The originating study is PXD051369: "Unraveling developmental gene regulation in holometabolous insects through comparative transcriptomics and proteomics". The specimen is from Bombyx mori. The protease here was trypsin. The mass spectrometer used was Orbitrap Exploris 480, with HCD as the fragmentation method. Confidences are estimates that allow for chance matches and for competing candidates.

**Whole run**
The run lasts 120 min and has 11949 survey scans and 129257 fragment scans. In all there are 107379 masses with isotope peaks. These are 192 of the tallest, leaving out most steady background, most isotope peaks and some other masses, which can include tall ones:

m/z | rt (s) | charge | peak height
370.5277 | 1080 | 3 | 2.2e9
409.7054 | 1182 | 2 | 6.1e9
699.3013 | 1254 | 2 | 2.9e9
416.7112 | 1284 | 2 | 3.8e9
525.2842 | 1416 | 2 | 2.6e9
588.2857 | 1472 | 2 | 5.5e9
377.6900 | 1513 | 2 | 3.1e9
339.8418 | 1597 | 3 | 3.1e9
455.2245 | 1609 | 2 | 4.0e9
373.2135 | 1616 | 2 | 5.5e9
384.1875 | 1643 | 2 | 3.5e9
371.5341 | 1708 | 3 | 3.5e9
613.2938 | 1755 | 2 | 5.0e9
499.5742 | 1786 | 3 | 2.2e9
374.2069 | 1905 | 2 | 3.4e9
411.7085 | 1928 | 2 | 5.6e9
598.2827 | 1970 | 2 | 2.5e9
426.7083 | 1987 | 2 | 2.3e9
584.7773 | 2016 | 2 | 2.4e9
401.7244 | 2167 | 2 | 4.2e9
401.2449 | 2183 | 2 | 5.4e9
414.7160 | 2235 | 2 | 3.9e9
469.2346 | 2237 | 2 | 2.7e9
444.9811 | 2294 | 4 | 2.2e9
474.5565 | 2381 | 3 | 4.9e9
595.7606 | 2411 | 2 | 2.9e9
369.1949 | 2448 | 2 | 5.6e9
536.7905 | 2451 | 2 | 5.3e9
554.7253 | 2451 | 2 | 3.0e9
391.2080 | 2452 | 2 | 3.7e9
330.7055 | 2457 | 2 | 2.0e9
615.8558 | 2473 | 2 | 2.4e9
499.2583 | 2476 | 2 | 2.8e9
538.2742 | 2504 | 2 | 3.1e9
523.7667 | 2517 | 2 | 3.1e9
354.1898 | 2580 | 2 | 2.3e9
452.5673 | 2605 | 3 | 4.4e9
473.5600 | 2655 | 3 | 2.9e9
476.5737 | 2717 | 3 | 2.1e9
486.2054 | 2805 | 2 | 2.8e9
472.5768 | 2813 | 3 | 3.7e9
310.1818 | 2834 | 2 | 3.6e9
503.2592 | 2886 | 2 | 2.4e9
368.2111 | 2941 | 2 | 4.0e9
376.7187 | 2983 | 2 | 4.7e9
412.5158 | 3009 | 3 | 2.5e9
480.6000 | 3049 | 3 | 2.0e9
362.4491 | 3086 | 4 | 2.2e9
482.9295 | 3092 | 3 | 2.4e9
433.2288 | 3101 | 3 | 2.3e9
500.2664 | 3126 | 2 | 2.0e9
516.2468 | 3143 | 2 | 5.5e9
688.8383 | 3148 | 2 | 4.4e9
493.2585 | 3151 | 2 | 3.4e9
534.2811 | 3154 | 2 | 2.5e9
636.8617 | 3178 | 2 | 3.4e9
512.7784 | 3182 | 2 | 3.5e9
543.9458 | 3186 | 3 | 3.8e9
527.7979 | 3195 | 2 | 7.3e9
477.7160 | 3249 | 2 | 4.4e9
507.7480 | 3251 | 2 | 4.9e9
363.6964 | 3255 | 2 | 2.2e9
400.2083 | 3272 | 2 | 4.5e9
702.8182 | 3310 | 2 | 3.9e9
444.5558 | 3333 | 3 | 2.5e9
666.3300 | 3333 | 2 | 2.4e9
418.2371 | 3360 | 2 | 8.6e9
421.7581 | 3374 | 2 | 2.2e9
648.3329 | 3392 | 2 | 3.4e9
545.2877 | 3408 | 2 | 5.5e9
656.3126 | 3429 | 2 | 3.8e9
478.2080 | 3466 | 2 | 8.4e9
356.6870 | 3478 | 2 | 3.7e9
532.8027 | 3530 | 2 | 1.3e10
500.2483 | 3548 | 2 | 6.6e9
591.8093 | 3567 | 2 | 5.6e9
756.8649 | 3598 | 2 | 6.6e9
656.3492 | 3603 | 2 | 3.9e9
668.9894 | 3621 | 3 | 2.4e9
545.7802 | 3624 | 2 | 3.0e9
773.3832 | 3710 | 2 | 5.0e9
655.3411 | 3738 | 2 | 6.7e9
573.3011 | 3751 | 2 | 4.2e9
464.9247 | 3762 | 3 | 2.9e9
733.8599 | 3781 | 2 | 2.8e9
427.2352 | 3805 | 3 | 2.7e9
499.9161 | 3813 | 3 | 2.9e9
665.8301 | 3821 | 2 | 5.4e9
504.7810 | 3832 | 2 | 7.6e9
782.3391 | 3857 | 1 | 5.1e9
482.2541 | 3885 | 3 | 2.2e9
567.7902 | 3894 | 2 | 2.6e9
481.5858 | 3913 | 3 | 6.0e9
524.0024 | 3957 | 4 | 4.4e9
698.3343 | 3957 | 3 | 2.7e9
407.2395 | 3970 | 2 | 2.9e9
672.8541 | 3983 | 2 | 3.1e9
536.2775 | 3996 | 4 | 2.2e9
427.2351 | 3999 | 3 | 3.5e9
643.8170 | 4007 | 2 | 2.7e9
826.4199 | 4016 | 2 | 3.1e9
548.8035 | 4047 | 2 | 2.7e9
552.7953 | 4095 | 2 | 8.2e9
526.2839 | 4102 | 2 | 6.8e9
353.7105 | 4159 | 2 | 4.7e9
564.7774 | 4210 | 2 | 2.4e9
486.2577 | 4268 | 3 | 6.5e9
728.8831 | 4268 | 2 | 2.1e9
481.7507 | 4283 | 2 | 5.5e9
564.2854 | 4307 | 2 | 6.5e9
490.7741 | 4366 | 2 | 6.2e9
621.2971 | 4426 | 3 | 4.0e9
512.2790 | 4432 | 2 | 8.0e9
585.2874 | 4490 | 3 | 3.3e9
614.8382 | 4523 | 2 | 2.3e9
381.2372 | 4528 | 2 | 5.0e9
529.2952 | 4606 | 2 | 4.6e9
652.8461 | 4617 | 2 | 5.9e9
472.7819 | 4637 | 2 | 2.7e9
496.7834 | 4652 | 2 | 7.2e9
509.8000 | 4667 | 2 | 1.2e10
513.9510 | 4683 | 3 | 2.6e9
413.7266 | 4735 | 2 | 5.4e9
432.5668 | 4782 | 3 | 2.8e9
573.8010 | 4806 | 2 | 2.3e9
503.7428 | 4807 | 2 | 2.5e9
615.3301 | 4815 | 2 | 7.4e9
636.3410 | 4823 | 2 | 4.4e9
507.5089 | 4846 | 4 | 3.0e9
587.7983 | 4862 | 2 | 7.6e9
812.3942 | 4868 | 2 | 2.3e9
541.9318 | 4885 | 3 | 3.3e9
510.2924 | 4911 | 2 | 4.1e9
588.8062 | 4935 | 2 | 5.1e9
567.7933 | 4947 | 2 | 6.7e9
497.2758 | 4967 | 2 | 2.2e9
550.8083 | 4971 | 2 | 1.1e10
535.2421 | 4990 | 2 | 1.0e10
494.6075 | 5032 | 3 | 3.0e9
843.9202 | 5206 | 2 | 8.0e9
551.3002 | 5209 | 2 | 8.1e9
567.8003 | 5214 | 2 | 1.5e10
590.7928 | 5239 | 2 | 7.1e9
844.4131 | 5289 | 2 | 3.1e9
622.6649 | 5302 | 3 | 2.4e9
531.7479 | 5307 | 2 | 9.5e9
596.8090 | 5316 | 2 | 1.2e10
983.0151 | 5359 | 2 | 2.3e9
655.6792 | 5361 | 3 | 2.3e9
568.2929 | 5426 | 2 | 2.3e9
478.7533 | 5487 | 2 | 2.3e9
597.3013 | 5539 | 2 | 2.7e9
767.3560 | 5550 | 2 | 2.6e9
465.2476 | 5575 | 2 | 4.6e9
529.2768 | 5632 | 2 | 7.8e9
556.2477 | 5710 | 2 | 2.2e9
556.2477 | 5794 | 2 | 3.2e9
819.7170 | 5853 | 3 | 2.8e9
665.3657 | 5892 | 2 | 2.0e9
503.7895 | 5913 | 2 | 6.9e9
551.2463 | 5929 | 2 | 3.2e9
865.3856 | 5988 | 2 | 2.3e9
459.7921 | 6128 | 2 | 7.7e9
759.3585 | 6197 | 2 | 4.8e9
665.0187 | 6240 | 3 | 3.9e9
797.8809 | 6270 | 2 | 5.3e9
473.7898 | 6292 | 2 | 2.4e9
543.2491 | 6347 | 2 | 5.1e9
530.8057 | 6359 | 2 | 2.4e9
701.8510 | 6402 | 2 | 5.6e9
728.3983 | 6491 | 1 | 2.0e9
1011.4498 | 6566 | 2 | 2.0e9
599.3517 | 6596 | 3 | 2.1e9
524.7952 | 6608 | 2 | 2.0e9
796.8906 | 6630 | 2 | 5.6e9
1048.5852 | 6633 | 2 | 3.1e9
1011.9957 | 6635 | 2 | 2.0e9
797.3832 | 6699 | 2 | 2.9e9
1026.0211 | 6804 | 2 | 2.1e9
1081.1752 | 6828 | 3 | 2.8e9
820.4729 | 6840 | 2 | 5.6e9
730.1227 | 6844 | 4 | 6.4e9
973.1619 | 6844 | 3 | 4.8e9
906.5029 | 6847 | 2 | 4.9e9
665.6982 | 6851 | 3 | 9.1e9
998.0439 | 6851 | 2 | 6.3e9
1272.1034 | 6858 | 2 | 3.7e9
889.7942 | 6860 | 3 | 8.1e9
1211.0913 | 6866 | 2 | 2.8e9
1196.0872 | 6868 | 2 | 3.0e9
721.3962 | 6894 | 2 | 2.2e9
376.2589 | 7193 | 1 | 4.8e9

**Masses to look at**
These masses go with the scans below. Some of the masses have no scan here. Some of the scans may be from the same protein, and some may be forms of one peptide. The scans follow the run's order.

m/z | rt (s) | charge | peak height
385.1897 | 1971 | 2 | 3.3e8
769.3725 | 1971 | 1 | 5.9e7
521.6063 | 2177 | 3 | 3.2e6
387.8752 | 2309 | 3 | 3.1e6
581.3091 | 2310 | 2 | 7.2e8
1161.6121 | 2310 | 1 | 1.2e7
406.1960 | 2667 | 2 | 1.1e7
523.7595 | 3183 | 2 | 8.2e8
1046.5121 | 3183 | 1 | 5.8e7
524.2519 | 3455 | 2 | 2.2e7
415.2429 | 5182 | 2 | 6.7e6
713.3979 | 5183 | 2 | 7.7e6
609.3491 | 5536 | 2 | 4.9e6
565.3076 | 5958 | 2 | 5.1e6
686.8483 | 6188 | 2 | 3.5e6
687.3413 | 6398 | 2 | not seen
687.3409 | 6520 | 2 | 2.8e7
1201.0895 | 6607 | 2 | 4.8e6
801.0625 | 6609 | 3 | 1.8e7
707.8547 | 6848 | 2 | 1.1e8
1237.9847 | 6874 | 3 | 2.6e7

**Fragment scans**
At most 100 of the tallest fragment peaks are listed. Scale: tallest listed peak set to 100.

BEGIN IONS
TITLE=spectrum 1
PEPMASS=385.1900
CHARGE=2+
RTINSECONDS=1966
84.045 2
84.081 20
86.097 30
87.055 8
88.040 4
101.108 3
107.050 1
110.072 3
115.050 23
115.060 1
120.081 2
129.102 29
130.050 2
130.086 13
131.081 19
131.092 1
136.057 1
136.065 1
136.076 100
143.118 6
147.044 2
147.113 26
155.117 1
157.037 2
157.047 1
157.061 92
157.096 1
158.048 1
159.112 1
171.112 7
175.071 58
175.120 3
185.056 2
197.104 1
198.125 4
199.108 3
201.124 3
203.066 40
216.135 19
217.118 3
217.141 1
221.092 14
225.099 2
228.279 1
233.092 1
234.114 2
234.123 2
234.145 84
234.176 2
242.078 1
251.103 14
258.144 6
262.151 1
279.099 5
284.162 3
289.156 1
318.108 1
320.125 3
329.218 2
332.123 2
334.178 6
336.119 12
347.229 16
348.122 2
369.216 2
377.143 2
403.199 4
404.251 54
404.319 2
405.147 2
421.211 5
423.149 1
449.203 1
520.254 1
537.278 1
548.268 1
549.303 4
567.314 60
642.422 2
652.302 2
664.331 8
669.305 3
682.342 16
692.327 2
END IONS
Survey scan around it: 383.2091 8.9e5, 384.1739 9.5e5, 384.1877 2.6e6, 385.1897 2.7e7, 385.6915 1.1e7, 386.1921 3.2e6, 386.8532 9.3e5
Fragment assignments: 147.113: y1 +K; 234.145: y2 +S; 347.229: y3 +L; 404.251: y4 +G; 567.314: y5 +Y; 284.162: y5++; 682.342: y6 +D; 203.066: b2 +SD; 423.149: b4 +YG; 129.102: y1-H2O; 130.086: y1-NH3; 216.135: y2-H2O; 217.118: y2-NH3; 329.218: y3-H2O; 549.303: y5-H2O; 664.331: y6-H2O; 185.056: b2-H2O; 348.122: b3-H2O; 175.071: a2; 143.118: GL-CO internal; 171.112: GL internal; 201.124: LS internal; 221.092: YG internal; 251.103: DY-CO internal; 258.144: GLS internal; 279.099: DY internal; 334.178: YGL internal; 336.119: DYG internal; 421.211: YGLS internal; 449.203: DYGL internal; 84.081: Imm-K-NH3; 86.097: Imm-L/I; 88.040: Imm-D; 101.108: Imm-K; 136.076: Imm-Y
Candidates, best first:
* SDYGLSK [0.99]

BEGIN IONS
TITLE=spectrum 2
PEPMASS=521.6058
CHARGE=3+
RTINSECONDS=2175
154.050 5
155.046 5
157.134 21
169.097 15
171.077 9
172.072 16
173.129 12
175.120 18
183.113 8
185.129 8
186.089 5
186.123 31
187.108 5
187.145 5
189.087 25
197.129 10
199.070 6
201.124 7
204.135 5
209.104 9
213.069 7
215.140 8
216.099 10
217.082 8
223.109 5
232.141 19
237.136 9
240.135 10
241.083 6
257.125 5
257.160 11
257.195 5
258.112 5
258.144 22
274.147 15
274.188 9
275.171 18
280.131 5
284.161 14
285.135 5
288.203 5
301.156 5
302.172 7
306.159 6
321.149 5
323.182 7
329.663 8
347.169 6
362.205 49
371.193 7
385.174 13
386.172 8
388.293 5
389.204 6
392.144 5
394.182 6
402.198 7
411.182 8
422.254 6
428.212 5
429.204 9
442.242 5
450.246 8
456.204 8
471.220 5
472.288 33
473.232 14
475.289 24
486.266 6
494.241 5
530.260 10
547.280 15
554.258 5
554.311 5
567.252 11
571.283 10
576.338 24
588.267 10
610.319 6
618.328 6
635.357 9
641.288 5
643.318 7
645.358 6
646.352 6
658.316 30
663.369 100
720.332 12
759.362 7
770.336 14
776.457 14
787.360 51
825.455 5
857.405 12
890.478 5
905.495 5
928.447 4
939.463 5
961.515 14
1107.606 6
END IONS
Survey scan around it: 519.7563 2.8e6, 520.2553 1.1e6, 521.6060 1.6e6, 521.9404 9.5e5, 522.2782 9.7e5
Fragment assignments: 275.171: y2 +QK; 362.205: y3 +S; 475.289: y4 +I; 576.338: y5 +T; 663.369: y6 +S; 776.457: y7 +I; 905.495: y8 +E; 217.082: b2 +SE; 402.198: b3 +K(cam); 473.232: b4 +A; 530.260: b5 +G; 658.316: b6 +Q; 329.663: b6++; 787.360: b7 +E; 394.182: b7++; 494.241: b9++ +IS; 257.160: y2-H2O; 258.144: y2-NH3; 645.358: y6-H2O; 323.182: y6-H2O++; 199.070: b2-H2O; 385.174: b3-NH3; 456.204: b4-NH3; 641.288: b6-NH3; 321.149: b6-NH3++; 770.336: b7-NH3; 189.087: a2; 759.362: a7; 173.129: IS-CO internal; 183.113: IS-H2O internal; 186.089: GQ internal; 187.145: TI-CO internal; 197.129: TI-H2O internal; 201.124: IS internal; 215.140: TI internal; 216.099: SQ internal; 257.125: AGQ internal; 284.161: IST-H2O internal; 302.172: IST internal; 371.193: QEI internal; 389.204: STIS internal; 428.212: GQEI internal; 442.242: K(cam)AGQ internal
Candidates, best first:
* SEK(cam)AGQEISTISQK [0.70]

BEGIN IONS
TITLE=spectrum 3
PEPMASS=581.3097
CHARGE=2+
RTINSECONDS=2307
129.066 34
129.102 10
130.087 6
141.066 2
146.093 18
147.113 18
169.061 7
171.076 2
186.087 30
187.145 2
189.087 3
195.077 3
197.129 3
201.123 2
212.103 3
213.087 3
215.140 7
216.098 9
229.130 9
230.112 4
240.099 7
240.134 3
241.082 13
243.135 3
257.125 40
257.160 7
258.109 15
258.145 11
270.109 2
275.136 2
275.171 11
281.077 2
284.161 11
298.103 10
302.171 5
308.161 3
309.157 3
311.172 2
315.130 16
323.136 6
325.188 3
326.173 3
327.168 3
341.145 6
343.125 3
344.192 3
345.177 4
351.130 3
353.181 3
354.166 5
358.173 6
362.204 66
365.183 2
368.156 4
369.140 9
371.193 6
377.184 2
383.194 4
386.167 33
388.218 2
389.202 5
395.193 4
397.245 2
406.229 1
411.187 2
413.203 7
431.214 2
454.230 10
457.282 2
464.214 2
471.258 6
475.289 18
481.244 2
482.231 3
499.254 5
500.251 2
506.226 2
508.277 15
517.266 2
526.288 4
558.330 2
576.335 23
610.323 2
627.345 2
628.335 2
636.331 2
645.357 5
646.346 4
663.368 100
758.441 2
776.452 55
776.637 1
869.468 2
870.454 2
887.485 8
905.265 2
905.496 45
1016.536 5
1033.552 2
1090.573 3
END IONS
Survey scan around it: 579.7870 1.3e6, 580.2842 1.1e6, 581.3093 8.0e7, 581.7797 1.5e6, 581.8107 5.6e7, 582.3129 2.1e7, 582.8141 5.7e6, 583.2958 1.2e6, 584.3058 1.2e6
Fragment assignments: 147.113: y1 +K; 275.171: y2 +Q; 362.204: y3 +S; 475.289: y4 +I; 576.335: y5 +T; 663.368: y6 +S; 776.452: y7 +I; 905.496: y8 +E; 1033.552: y9 +Q; 1090.573: y10 +G; 129.066: b2 +AG; 257.125: b3 +Q; 386.167: b4 +E; 499.254: b5 +I; 129.102: y1-H2O; 130.087: y1-NH3; 257.160: y2-H2O; 258.145: y2-NH3; 344.192: y3-H2O; 345.177: y3-NH3; 457.282: y4-H2O; 558.330: y5-H2O; 645.357: y6-H2O; 646.346: y6-NH3; 758.441: y7-H2O; 887.485: y8-H2O; 1016.536: y9-NH3; 508.277: y9-H2O++; 240.099: b3-NH3; 368.156: b4-H2O; 369.140: b4-NH3; 481.244: b5-H2O; 229.130: a3; 358.173: a4; 471.258: a5; 171.076: ST-H2O internal; 186.087: GQ internal; 187.145: TI-CO internal; 189.087: ST internal; 197.129: TI-H2O internal; 201.123: IS internal; 215.140: TI internal; 216.098: SQ internal; 230.112: QE-CO internal; 243.135: EI internal; 258.109: QE internal; 284.161: IST-H2O internal; 302.171: IST internal; 315.130: GQE internal; 353.181: QEI-H2O internal; 371.193: QEI internal; 389.202: STIS internal; 431.214: EIST internal
Candidates, best first:
* AGQEISTISQK [0.99]

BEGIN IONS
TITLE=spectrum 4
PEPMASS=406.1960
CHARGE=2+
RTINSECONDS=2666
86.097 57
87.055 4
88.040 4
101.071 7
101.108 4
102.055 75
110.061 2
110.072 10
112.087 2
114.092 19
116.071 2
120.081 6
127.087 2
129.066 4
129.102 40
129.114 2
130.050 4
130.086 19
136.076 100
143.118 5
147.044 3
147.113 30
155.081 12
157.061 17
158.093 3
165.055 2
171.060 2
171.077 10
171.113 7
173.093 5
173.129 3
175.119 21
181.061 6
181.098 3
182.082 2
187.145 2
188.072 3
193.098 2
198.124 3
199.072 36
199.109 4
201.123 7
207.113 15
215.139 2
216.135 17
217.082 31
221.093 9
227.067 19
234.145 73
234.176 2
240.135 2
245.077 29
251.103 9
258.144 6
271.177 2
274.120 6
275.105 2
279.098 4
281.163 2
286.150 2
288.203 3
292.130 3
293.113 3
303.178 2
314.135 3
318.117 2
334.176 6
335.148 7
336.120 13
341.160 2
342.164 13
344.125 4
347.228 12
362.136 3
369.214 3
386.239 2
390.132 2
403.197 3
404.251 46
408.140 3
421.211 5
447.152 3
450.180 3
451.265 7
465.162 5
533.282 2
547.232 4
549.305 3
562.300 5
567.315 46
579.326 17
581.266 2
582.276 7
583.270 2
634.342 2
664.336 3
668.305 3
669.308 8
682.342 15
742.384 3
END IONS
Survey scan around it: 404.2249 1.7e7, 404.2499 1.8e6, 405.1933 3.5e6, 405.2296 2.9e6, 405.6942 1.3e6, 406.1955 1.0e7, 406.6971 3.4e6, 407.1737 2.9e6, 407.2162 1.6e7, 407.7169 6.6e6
Compared with scan 1, the neutral mass is about 42.01 Da heavier. Recurring here: that scan's y1, y2, y3, y4, y5 and y6. Moved by the same mass: scan 1's b2 to 245.077, b4 to 465.162.
Fragment assignments: 147.113: y1 +K; 234.145: y2 +S; 347.228: y3 +L; 404.251: y4 +G; 567.315: y5 +Y; 682.342: y6 +D; 130.050: b1 +(ac)-S; 245.077: b2 +D; 408.140: b3 +Y; 465.162: b4 +G; 129.102: y1-H2O; 130.086: y1-NH3; 216.135: y2-H2O; 386.239: y4-H2O; 549.305: y5-H2O; 664.336: y6-H2O; 227.067: b2-H2O; 390.132: b3-H2O; 447.152: b4-H2O; 102.055: a1; 217.082: a2; 143.118: GL-CO internal; 171.113: GL internal; 173.129: LS-CO internal; 193.098: YG-CO internal; 201.123: LS internal; 221.093: YG internal; 240.135: GLS-H2O internal; 251.103: DY-CO internal; 258.144: GLS internal; 279.098: DY internal; 334.176: YGL internal; 336.120: DYG internal; 421.211: YGLS internal; 86.097: Imm-L/I; 88.040: Imm-D; 101.108: Imm-K; 136.076: Imm-Y
Candidates, best first:
* (ac)-SDYGLSK [0.85]

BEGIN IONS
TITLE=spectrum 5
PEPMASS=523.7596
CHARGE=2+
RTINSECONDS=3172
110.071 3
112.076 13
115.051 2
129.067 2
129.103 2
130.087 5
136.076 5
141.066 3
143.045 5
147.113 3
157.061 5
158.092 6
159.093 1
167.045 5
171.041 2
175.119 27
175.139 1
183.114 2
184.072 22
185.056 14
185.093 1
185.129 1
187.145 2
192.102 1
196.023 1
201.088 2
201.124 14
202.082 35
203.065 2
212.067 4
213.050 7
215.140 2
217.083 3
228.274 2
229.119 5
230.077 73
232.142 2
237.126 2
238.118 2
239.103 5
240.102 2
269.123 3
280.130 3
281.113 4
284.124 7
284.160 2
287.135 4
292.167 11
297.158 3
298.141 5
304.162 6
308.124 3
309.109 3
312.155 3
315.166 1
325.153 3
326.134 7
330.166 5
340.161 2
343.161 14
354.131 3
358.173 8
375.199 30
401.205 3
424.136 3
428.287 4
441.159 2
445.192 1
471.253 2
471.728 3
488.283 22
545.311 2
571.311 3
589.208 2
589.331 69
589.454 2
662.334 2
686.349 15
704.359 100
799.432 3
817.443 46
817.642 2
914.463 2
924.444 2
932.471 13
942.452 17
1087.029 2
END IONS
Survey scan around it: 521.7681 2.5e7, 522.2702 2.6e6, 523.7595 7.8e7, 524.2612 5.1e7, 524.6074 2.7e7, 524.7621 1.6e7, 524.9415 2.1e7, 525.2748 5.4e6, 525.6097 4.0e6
Fragment assignments: 175.119: y1 +R; 304.162: y2 +E; 375.199: y3 +A; 488.283: y4 +L; 589.331: y5 +T; 704.359: y6 +D; 817.443: y7 +L; 932.471: y8 +D; 230.077: b2 +ND; 343.161: b3 +L; 158.092: y1-NH3; 287.135: y2-NH3; 358.173: y3-NH3; 471.253: y4-NH3; 686.349: y6-H2O; 799.432: y7-H2O; 914.463: y8-H2O; 212.067: b2-H2O; 213.050: b2-NH3; 325.153: b3-H2O; 326.134: b3-NH3; 441.159: b4-NH3; 202.082: a2; 315.166: a3; 185.129: LA internal; 187.145: TL-CO internal; 201.088: AE internal; 201.124: DL-CO internal; 215.140: TL internal; 217.083: DT internal; 229.119: DL internal; 312.155: LDT-H2O internal; 330.166: LDT internal; 401.205: DTLA internal; 445.192: DLDT internal
Candidates, best first:
* NDLDTLAER [0.99]

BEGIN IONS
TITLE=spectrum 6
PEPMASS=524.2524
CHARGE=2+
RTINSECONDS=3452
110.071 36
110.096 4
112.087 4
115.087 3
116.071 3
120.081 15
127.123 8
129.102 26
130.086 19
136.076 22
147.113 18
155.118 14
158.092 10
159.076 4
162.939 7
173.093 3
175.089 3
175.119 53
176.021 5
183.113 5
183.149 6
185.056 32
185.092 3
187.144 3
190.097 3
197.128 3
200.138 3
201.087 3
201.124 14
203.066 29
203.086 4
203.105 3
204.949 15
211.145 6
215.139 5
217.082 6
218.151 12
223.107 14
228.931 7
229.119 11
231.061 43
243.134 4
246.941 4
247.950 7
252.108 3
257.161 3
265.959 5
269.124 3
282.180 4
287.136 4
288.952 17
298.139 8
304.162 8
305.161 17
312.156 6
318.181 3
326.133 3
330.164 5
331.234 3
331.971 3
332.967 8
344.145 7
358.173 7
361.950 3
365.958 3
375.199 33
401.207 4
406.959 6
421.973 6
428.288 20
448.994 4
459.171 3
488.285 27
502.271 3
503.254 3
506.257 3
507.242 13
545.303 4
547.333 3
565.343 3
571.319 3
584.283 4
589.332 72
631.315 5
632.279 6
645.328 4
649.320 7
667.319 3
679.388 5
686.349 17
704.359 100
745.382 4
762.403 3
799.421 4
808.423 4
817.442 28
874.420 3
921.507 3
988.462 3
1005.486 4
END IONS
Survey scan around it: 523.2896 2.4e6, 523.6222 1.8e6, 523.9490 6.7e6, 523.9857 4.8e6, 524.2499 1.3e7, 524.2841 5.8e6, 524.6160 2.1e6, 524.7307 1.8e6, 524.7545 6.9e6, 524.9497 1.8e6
Compared with scan 5, this peptide measures about 0.99 Da heavier. Shared peaks include that scan's y1, y2, y3, y4, y5, y6 and y7. Moved by the same mass: that scan's b2 to 231.061, b3 to 344.145.
Fragment assignments: 175.119: y1 +R; 304.162: y2 +E; 375.199: y3 +A; 488.285: y4 +L; 589.332: y5 +T; 704.359: y6 +D; 817.442: y7 +L; 231.061: b2 +N(deam)D; 344.145: b3 +L; 459.171: b4 +D; 158.092: y1-NH3; 287.136: y2-NH3; 358.173: y3-NH3; 571.319: y5-H2O; 686.349: y6-H2O; 326.133: b3-H2O; 203.066: a2; 173.093: AE-CO internal; 187.144: TL-CO internal; 197.128: TL-H2O internal; 201.087: AE internal; 201.124: DL-CO internal; 215.139: TL internal; 217.082: DT internal; 229.119: DL internal; 312.156: LDT-H2O internal; 330.164: LDT internal; 112.087: Imm-R-NH3
Candidates, best first:
* N(deam)DLDTLAER [0.98]

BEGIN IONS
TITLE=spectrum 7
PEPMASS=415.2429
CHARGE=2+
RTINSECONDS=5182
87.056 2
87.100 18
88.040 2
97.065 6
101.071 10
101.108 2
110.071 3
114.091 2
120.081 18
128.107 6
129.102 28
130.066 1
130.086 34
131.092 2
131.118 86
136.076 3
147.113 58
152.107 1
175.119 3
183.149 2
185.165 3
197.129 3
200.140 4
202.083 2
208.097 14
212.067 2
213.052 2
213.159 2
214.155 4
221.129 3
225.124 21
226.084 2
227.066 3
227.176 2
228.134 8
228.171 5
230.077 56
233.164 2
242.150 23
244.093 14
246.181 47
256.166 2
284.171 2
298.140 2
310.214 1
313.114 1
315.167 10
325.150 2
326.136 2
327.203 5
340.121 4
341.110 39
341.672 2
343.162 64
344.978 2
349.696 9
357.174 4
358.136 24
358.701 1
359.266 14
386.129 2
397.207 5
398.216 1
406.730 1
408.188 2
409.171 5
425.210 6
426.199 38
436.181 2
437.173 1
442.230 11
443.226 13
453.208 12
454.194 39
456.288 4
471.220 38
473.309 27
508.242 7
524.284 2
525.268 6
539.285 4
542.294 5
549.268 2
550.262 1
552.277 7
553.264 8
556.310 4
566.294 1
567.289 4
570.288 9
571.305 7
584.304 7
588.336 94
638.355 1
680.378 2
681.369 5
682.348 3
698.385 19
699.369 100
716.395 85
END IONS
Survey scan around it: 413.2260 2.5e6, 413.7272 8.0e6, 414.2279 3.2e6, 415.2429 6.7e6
Fragment assignments: 147.113: y1 +K; 246.181: y2 +V; 359.266: y3 +L; 473.309: y4 +N; 588.336: y5 +D; 716.395: y6 +Q; 358.701: y6++; 242.150: b2 +LQ; 357.174: b3 +D; 471.220: b4 +N; 584.304: b5 +L; 129.102: y1-H2O; 130.086: y1-NH3; 228.171: y2-H2O; 571.305: y5-NH3; 698.385: y6-H2O; 699.369: y6-NH3; 349.696: y6-H2O++; 225.124: b2-NH3; 453.208: b4-H2O; 454.194: b4-NH3; 566.294: b5-H2O; 214.155: a2; 443.226: a4; 556.310: a5; 406.730: parent-NH3++; 185.165: LV-CO internal; 200.140: NL-CO internal; 202.083: DN-CO internal; 213.159: LV internal; 228.134: NL internal; 230.077: DN internal; 244.093: QD internal; 327.203: NLV internal; 343.162: DNL internal; 358.136: QDN internal; 442.230: DNLV internal; 87.056: Imm-N; 88.040: Imm-D; 101.071: Imm-Q; 101.108: Imm-K
Candidates, best first:
* LQDNLVK [0.99]

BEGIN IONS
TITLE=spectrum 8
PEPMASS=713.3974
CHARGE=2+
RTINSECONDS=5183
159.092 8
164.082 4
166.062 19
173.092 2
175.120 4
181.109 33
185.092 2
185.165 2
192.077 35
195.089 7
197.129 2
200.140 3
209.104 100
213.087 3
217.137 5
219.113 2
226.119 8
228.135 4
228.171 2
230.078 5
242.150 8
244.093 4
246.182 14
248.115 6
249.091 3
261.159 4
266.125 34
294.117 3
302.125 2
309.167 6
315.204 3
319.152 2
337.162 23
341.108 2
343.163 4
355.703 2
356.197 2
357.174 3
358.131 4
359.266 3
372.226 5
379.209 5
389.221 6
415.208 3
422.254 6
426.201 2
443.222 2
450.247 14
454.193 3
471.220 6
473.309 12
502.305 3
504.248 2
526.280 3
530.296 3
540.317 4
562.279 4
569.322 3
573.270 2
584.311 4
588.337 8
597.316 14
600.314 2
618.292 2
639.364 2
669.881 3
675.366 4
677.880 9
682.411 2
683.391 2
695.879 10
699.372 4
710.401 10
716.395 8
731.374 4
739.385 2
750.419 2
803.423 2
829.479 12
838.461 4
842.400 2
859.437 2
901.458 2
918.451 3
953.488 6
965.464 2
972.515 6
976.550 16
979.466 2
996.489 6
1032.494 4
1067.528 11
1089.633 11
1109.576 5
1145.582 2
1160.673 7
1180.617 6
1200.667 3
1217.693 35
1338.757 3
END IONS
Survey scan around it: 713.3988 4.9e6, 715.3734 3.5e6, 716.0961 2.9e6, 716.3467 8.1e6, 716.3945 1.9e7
Against scan 7, the neutral mass is about 596.31 Da heavier. The two peak together, so the shorter may have broken off the longer in the ion source. Shared peaks include scan 7's y2, y3, y4, y5 and y6. Shifted by that mass: scan 7's b2 to 838.461 (b8 here), b3 to 953.488 (b9 here), b4 to 1067.528 (b10 here), b5 to 1180.617 (b11 here).
Fragment assignments: 246.182: y2 +VK; 359.266: y3 +L; 473.309: y4 +N; 588.337: y5 +D; 716.395: y6 +Q; 829.479: y7 +L; 976.550: y8 +F; 1089.633: y9 +L; 1160.673: y10 +A; 1217.693: y11 +G; 677.880: y12++ +H; 209.104: b2 +AH; 266.125: b3 +G; 337.162: b4 +A; 450.247: b5 +L; 597.316: b6 +F; 710.401: b7 +L; 355.703: b7++; 838.461: b8 +Q; 953.488: b9 +D; 1067.528: b10 +N; 1180.617: b11 +L; 228.171: y2-H2O; 699.372: y6-NH3; 1200.667: y11-NH3; 248.115: b3-H2O; 319.152: b4-H2O; 181.109: a2; 309.167: a4; 422.254: a5; 569.322: a6; 195.089: HG internal; 200.140: NL-CO internal; 228.135: NL internal; 230.078: DN internal; 242.150: LQ internal; 244.093: QD internal; 261.159: LF internal; 343.163: DNL internal; 379.209: HGAL internal; 389.221: FLQ internal; 471.220: LQDN internal; 502.305: LFLQ internal; 504.248: FLQD internal
Candidates, best first:
* AHGALFLQDNLVK [0.99]

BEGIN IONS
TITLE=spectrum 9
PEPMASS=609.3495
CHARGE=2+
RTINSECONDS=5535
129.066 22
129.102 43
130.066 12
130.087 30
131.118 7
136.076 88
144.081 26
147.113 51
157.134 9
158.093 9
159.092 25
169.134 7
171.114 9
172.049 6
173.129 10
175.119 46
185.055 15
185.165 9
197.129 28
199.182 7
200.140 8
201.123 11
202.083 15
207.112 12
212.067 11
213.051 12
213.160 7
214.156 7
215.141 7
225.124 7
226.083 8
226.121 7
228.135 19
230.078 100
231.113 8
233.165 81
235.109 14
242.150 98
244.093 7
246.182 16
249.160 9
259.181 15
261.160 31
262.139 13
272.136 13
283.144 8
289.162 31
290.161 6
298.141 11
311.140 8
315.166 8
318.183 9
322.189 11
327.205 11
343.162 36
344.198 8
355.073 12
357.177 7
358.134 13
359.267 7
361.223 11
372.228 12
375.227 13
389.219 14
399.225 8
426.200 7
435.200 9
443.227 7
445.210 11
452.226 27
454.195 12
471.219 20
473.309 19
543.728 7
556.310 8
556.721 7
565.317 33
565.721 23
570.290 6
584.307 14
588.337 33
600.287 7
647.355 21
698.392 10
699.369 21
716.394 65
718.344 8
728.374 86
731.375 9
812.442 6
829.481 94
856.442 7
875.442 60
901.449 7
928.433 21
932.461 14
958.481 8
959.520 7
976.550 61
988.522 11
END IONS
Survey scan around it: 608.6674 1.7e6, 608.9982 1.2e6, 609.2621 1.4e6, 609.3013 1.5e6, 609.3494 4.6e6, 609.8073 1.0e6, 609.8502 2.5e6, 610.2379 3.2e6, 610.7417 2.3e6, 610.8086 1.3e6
Compared with scan 8, the neutral mass is about 208.10 Da lighter. Recurring here: that scan's y2, y3, y4, y5, y6, y7 and y8. Moved by the same mass: scan 8's b4 to 129.066 (b2 here), b5 to 242.150 (b3 here), b6 to 389.219 (b4 here).
Fragment assignments: 147.113: y1 +K; 246.182: y2 +V; 359.267: y3 +L; 473.309: y4 +N; 588.337: y5 +D; 716.394: y6 +Q; 829.481: y7 +L; 976.550: y8 +F; 129.066: b2 +GA; 242.150: b3 +L; 389.219: b4 +F; 129.102: y1-H2O; 130.087: y1-NH3; 698.392: y6-H2O; 699.369: y6-NH3; 959.520: y8-NH3; 214.156: a3; 361.223: a4; 327.205: NLV internal; 343.162: DNL internal; 357.177: LQD internal; 358.134: QDN internal; 471.219: LQDN internal
Candidates, best first:
* GALFLQDNLVK [0.99]

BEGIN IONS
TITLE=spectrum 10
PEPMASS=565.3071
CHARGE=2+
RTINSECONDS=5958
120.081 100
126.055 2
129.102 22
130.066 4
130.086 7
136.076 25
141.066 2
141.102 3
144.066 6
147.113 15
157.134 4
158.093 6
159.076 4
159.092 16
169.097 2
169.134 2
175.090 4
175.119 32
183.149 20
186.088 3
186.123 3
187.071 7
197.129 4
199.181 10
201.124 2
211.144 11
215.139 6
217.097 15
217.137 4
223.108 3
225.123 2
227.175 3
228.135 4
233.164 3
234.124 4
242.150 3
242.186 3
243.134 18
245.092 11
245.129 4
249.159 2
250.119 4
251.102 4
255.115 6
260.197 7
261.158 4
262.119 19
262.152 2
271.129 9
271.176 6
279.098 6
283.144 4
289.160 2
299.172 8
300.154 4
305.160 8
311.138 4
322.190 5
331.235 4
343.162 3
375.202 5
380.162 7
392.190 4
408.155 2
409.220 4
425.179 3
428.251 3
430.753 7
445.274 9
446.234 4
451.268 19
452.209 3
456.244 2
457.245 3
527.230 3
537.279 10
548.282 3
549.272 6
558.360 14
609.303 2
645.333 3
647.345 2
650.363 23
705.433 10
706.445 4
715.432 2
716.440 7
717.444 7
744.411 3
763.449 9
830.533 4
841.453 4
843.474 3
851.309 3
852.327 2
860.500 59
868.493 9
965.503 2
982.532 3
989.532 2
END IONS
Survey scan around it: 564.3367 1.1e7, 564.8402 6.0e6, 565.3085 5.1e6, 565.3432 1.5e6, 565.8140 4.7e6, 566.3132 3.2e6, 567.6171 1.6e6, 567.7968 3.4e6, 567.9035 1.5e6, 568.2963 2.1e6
Fragment assignments: 147.113: y1 +K; 260.197: y2 +L; 331.235: y3 +A; 445.274: y4 +N; 558.360: y5 +L; 705.433: y6 +F; 868.493: y7 +Y; 982.532: y8 +N; 262.119: b2 +FN; 425.179: b3 +Y; 129.102: y1-H2O; 130.086: y1-NH3; 242.186: y2-H2O; 428.251: y4-NH3; 271.176: y5-NH3++; 245.092: b2-NH3; 408.155: b3-NH3; 965.503: b8-H2O; 234.124: a2; 299.172: LNA internal; 375.202: FLN internal; 120.081: Imm-F; 136.076: Imm-Y
Candidates, best first:
* FNYFLNALK [0.99]

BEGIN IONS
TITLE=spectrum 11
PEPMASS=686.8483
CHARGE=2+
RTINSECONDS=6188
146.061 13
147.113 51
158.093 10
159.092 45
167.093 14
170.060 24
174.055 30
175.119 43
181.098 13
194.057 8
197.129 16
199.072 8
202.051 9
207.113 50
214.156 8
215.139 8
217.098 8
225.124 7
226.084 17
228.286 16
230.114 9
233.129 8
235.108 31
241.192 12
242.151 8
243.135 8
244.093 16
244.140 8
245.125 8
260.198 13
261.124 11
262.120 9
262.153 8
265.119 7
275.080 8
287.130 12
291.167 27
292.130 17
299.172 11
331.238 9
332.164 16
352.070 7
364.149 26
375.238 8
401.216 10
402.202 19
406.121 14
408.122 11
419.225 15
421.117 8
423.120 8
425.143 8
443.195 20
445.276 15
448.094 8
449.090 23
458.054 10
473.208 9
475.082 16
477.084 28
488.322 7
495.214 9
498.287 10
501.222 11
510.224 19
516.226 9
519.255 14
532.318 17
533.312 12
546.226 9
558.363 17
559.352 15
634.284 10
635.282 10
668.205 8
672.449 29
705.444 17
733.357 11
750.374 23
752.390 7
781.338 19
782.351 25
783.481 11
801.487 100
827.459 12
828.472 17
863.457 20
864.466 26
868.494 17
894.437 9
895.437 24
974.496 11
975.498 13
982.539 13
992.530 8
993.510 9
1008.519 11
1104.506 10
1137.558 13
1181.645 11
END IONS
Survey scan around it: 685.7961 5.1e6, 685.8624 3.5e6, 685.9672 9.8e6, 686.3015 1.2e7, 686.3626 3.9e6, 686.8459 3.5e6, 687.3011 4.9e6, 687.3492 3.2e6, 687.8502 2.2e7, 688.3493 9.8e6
Compared with scan 10, the neutral mass is about 243.08 Da heavier. Shared peaks include that scan's y1, y2, y3, y4, y5, y7 and y8.
Fragment assignments: 147.113: y1 +K; 260.198: y2 +L; 331.238: y3 +A; 445.276: y4 +N; 558.363: y5 +L; 868.494: y7 +YF; 982.539: y8 +N; 244.093: b2 +EN; 226.084: b2-H2O
Candidates, best first:
* ENFNYFLNALK [0.90]
Looks chimeric with: SFELLFDAEGSR/2 at m/z 685.83, with 175.119: y1; 235.108: b2; 262.153: y2; 364.149: b3; 519.255: y5; 634.284: y6; 894.437: y8

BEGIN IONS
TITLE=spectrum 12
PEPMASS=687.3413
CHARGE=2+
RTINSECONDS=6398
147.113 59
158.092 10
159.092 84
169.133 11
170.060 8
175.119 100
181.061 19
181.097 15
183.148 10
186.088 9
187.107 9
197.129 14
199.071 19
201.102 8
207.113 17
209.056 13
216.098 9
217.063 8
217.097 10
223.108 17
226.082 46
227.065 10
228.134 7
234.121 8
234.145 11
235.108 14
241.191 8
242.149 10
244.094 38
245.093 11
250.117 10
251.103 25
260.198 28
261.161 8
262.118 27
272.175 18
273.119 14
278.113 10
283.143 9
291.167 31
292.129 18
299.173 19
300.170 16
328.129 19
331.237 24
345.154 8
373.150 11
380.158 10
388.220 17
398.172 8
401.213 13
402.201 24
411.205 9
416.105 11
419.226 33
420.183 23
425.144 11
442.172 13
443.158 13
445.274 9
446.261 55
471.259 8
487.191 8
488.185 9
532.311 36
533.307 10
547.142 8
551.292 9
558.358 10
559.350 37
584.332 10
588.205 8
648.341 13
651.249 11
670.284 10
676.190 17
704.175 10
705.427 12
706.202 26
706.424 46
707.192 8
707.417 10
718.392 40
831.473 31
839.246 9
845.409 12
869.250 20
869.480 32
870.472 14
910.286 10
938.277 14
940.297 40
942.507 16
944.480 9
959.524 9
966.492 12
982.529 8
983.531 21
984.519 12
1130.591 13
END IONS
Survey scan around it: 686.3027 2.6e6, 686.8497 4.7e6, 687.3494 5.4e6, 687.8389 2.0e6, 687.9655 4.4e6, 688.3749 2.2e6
Compared with scan 11, the neutral mass is about 0.99 Da heavier. The peaks in common include scan 11's b2, y1, y2 and y3. Moved by the same mass: that scan's y4 to 446.261, y5 to 559.350, y7 to 869.480, y8 to 983.531.
Fragment assignments: 147.113: y1 +K; 260.198: y2 +L; 331.237: y3 +A; 446.261: y4 +N(deam); 559.350: y5 +L; 706.424: y6 +F; 869.480: y7 +Y; 983.531: y8 +N; 1130.591: y9 +F; 244.094: b2 +EN; 966.492: y8-NH3; 226.082: b2-H2O; 227.065: b2-NH3; 373.150: b3-H2O; 487.191: b4-H2O; 488.185: b4-NH3; 651.249: b5-NH3; 216.098: a2
Candidates, best first:
* ENFNYFLN(deam)ALK [0.99]

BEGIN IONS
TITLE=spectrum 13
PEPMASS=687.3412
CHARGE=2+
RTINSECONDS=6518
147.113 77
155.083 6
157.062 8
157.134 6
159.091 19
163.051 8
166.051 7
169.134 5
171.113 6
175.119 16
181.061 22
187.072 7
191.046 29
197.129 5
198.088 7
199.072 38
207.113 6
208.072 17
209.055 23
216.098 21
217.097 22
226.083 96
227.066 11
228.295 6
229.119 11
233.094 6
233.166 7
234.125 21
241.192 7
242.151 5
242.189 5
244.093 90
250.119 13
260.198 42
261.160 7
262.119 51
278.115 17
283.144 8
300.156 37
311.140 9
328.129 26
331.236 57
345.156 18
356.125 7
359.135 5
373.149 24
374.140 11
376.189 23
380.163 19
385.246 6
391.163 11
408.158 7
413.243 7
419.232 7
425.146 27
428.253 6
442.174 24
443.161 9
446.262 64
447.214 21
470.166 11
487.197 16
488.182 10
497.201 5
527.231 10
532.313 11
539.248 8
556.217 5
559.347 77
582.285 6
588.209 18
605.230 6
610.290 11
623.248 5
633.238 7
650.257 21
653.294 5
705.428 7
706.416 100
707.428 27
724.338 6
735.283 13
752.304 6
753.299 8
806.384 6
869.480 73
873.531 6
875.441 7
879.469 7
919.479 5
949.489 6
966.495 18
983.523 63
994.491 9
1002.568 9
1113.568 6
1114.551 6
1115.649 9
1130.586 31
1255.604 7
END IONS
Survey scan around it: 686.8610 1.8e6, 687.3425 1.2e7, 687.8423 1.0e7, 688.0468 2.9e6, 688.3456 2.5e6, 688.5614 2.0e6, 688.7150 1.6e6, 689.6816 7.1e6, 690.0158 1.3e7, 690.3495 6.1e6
Same precursor as scan 12, but 2 min later. Shared peaks include that scan's y2, y3, y4, y5, y6, y7, y8 and y9.
Fragment assignments: 147.113: y1 +K; 260.198: y2 +L; 331.236: y3 +A; 446.262: y4 +N(deam); 559.347: y5 +L; 706.416: y6 +F; 869.480: y7 +Y; 983.523: y8 +N; 1130.586: y9 +F; 244.093: b2 +EN; 391.163: b3 +F; 242.189: y2-H2O; 428.253: y4-H2O; 966.495: y8-NH3; 1113.568: y9-NH3; 226.083: b2-H2O; 227.066: b2-NH3; 373.149: b3-H2O; 374.140: b3-NH3; 487.197: b4-H2O; 488.182: b4-NH3; 650.257: b5-H2O; 216.098: a2; 187.072: N(deam)A internal; 229.119: LN(deam) internal; 233.166: FL-CO internal; 234.125: NF-CO internal; 250.119: NY-CO internal; 261.160: FL internal; 262.119: NF internal; 278.115: NY internal; 283.144: YF-CO internal; 300.156: LN(deam)A internal; 311.140: YF internal; 376.189: FLN(deam) internal; 413.243: LN(deam)AL internal; 539.248: YFLN(deam) internal
Candidates, best first:
* ENFNYFLN(deam)ALK [0.99]

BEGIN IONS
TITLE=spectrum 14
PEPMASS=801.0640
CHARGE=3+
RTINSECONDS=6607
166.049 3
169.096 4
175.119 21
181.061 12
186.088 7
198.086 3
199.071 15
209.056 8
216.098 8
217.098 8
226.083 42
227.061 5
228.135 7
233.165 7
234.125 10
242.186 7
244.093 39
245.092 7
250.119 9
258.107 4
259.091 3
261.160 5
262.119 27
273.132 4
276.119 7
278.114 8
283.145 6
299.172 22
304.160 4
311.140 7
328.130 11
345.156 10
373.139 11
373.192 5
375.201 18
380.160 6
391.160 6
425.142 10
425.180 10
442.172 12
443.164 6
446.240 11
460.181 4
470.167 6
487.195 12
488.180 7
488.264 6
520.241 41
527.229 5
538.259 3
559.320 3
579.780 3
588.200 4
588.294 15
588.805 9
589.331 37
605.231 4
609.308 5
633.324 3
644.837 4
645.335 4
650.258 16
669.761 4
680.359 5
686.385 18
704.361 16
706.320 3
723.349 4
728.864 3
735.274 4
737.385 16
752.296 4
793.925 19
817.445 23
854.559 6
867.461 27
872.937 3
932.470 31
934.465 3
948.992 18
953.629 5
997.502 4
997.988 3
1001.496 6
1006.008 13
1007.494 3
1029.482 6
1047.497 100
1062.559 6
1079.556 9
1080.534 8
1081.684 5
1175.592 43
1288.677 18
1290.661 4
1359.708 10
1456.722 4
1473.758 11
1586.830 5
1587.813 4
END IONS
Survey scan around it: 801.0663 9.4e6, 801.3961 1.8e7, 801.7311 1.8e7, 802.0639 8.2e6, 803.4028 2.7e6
Relative to scan 12, the neutral mass is about 1027.50 Da heavier. Recurring here: scan 12's b2. Moved by the same mass: that scan's y4 to 1473.758 (y13 here), y5 to 1586.830 (y14 here).
Fragment assignments: 175.119: y1 +R; 304.160: y2 +E; 375.201: y3 +A; 589.331: y5 +TL; 704.361: y6 +D; 817.445: y7 +L; 932.470: y8 +D; 1047.497: y9 +N(deam); 1175.592: y10 +K; 588.294: y10++; 1288.677: y11 +L; 644.837: y11++; 1359.708: y12 +A; 680.359: y12++; 1473.758: y13 +N; 737.385: y13++; 1586.830: y14 +L; 793.925: y14++; 867.461: y15++ +F; 948.992: y16++ +Y; 1006.008: y17++ +N; 1079.556: y18++ +F; 244.093: b2 +EN; 391.160: b3 +F; 1029.482: y9-H2O; 579.780: y10-NH3++; 1456.722: y13-NH3; 728.864: y13-NH3++; 997.502: y17-NH3++; 226.083: b2-H2O; 487.195: b4-H2O; 488.180: b4-NH3; 650.258: b5-H2O; 216.098: a2; 186.088: NA internal; 228.135: LN internal; 233.165: FL-CO internal; 234.125: NF-CO internal; 242.186: LK internal; 250.119: NY-CO internal; 261.160: FL internal; 262.119: NF internal; 278.114: NY internal; 283.145: YF-CO internal; 299.172: LNA internal; 311.140: YF internal; 425.180: FNY internal; 446.240: FLNA internal; 645.335: y11++ isotope
Candidates, best first:
* ENFNYFLNALKN(deam)DLDTLAER [0.99]

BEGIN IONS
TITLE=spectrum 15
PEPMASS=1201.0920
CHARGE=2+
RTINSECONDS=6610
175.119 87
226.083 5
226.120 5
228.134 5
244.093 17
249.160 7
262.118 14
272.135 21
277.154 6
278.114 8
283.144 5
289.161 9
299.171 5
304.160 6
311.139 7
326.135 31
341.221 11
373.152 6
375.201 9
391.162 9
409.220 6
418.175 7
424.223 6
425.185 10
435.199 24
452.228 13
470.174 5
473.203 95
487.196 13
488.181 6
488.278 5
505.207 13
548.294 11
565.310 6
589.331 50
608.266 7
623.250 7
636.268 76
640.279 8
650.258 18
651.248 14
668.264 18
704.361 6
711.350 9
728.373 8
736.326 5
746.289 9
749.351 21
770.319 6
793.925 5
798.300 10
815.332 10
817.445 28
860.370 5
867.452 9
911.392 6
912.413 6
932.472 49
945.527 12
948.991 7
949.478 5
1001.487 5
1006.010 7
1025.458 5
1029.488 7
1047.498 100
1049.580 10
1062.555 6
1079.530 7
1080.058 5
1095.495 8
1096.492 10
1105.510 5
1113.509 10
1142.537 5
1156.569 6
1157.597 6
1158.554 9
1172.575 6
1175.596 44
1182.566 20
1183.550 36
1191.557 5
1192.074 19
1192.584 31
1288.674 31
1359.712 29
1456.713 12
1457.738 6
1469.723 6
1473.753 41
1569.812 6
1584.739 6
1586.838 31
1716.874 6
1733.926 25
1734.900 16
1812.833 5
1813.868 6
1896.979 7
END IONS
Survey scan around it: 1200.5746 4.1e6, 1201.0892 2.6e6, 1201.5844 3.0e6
The same neutral mass as scan 14, at another charge and at about the same time. Shared peaks include that scan's y11, y12, y13, y14, y14++, y15++, y16++ and y17++.
Fragment assignments: 175.119: y1 +R; 304.160: y2 +E; 375.201: y3 +A; 488.278: y4 +L; 589.331: y5 +T; 704.361: y6 +D; 817.445: y7 +L; 932.472: y8 +D; 1047.498: y9 +N(deam); 1175.596: y10 +K; 1288.674: y11 +L; 1359.712: y12 +A; 1473.753: y13 +N; 1586.838: y14 +L; 793.925: y14++; 1733.926: y15 +F; 867.452: y15++; 1896.979: y16 +Y; 948.991: y16++; 1006.010: y17++ +N; 1079.530: y18++ +F; 244.093: b2 +EN; 391.162: b3 +F; 505.207: b4 +N; 668.264: b5 +Y; 815.332: b6 +F; 1113.509: b9 +LNA; 1469.723: b12 +LKN(deam); 1584.739: b13 +D; 1812.833: b15 +LD; 1029.488: y9-H2O; 1157.597: y10-H2O; 1158.554: y10-NH3; 1456.713: y13-NH3; 728.373: y13-H2O++; 1569.812: y14-NH3; 1716.874: y15-NH3; 226.083: b2-H2O; 373.152: b3-H2O; 487.196: b4-H2O; 488.181: b4-NH3; 650.258: b5-H2O; 651.248: b5-NH3; 798.300: b6-NH3; 911.392: b7-NH3; 1095.495: b9-H2O; 1096.492: b9-NH3; 1105.510: b19-NH3++; 1192.074: parent-H2O++; 1192.584: parent-NH3++; 228.134: LN internal; 262.118: NF internal; 278.114: NY internal; 283.144: YF-CO internal; 299.171: LNA internal; 311.139: YF internal; 424.223: YFL internal; 425.185: FNY internal
Candidates, best first:
* ENFNYFLNALKN(deam)DLDTLAER [0.99]

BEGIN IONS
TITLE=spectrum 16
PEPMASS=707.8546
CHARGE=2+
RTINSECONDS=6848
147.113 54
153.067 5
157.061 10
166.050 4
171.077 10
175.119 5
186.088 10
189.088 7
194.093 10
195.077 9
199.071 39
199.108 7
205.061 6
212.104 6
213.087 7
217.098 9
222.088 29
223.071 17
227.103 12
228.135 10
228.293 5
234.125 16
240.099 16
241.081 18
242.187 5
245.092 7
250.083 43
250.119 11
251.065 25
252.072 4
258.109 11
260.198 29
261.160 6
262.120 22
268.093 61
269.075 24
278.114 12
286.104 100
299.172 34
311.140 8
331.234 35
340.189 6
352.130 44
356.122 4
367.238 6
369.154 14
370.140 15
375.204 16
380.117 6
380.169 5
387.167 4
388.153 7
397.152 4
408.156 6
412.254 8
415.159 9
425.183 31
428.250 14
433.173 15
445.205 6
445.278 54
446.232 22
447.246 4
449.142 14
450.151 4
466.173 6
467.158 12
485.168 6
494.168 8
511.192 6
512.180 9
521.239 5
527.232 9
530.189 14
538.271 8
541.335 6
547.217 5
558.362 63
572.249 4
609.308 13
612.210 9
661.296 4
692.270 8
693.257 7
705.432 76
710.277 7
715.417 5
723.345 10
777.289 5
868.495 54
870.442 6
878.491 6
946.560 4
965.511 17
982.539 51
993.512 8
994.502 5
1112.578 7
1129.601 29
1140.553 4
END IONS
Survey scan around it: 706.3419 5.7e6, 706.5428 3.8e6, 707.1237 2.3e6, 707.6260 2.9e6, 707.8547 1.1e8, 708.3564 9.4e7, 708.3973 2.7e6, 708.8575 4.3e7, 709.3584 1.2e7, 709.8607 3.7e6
Against scan 11, this peptide measures about 42.01 Da heavier. Recurring here: that scan's y1, y2, y3, y4, y5, y7 and y8. Shifted by that mass: scan 11's b2 to 286.104.
Fragment assignments: 147.113: y1 +K; 260.198: y2 +L; 331.234: y3 +A; 445.278: y4 +N; 558.362: y5 +L; 705.432: y6 +F; 868.495: y7 +Y; 982.539: y8 +N; 1129.601: y9 +F; 286.104: b2 +(ac)-EN; 433.173: b3 +F; 547.217: b4 +N; 710.277: b5 +Y; 242.187: y2-H2O; 428.250: y4-NH3; 541.335: y5-NH3; 965.511: y8-NH3; 1112.578: y9-NH3; 268.093: b2-H2O; 269.075: b2-NH3; 415.159: b3-H2O; 530.189: b4-NH3; 692.270: b5-H2O; 693.257: b5-NH3; 258.109: a2; 186.088: NA internal; 228.135: LN internal; 234.125: NF-CO internal; 250.119: NY-CO internal; 261.160: FL internal; 262.120: NF internal; 278.114: NY internal; 299.172: LNA internal; 311.140: YF internal; 375.204: FLN internal; 412.254: LNAL internal; 425.183: FNY internal; 538.271: NYFL internal; 572.249: FNYF internal
Candidates, best first:
* (ac)-ENFNYFLNALK [0.85]

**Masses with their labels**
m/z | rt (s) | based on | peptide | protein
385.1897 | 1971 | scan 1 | SDYGLSK | I
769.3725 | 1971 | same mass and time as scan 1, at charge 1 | SDYGLSK | I
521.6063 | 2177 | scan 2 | SEK(cam)AGQEISTISQK (uncertain) | I, if the peptide is right
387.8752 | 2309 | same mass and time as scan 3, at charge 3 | AGQEISTISQK | I
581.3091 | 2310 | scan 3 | AGQEISTISQK | I
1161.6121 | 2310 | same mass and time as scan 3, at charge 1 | AGQEISTISQK | I
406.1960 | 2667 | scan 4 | (ac)-SDYGLSK | I
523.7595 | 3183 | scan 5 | NDLDTLAER | I
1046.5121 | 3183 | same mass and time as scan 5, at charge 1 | NDLDTLAER | I
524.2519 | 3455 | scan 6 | N(deam)DLDTLAER | I
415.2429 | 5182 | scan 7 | LQDNLVK | I
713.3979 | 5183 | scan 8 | AHGALFLQDNLVK | I
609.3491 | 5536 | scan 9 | GALFLQDNLVK | I
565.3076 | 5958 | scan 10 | FNYFLNALK | I
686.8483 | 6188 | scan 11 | ENFNYFLNALK | I
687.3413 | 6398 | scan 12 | ENFNYFLN(deam)ALK | I
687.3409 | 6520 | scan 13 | ENFNYFLN(deam)ALK | I
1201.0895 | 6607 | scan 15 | ENFNYFLNALKN(deam)DLDTLAER | I
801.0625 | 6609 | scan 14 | ENFNYFLNALKN(deam)DLDTLAER | I
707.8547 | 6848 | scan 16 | (ac)-ENFNYFLNALK | I
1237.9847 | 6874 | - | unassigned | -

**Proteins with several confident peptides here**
- Scans 1, 3, 4, 5, 6, 7, 8, 9, 10, 11, 12, 13, 14, 15 and 16: 9 peptides of Apolipophorin protein (I, G1UIS8). These scans cover residues 2363-2402 and 2410-2420 of its 3317 residues. Scan 2 may belong here too.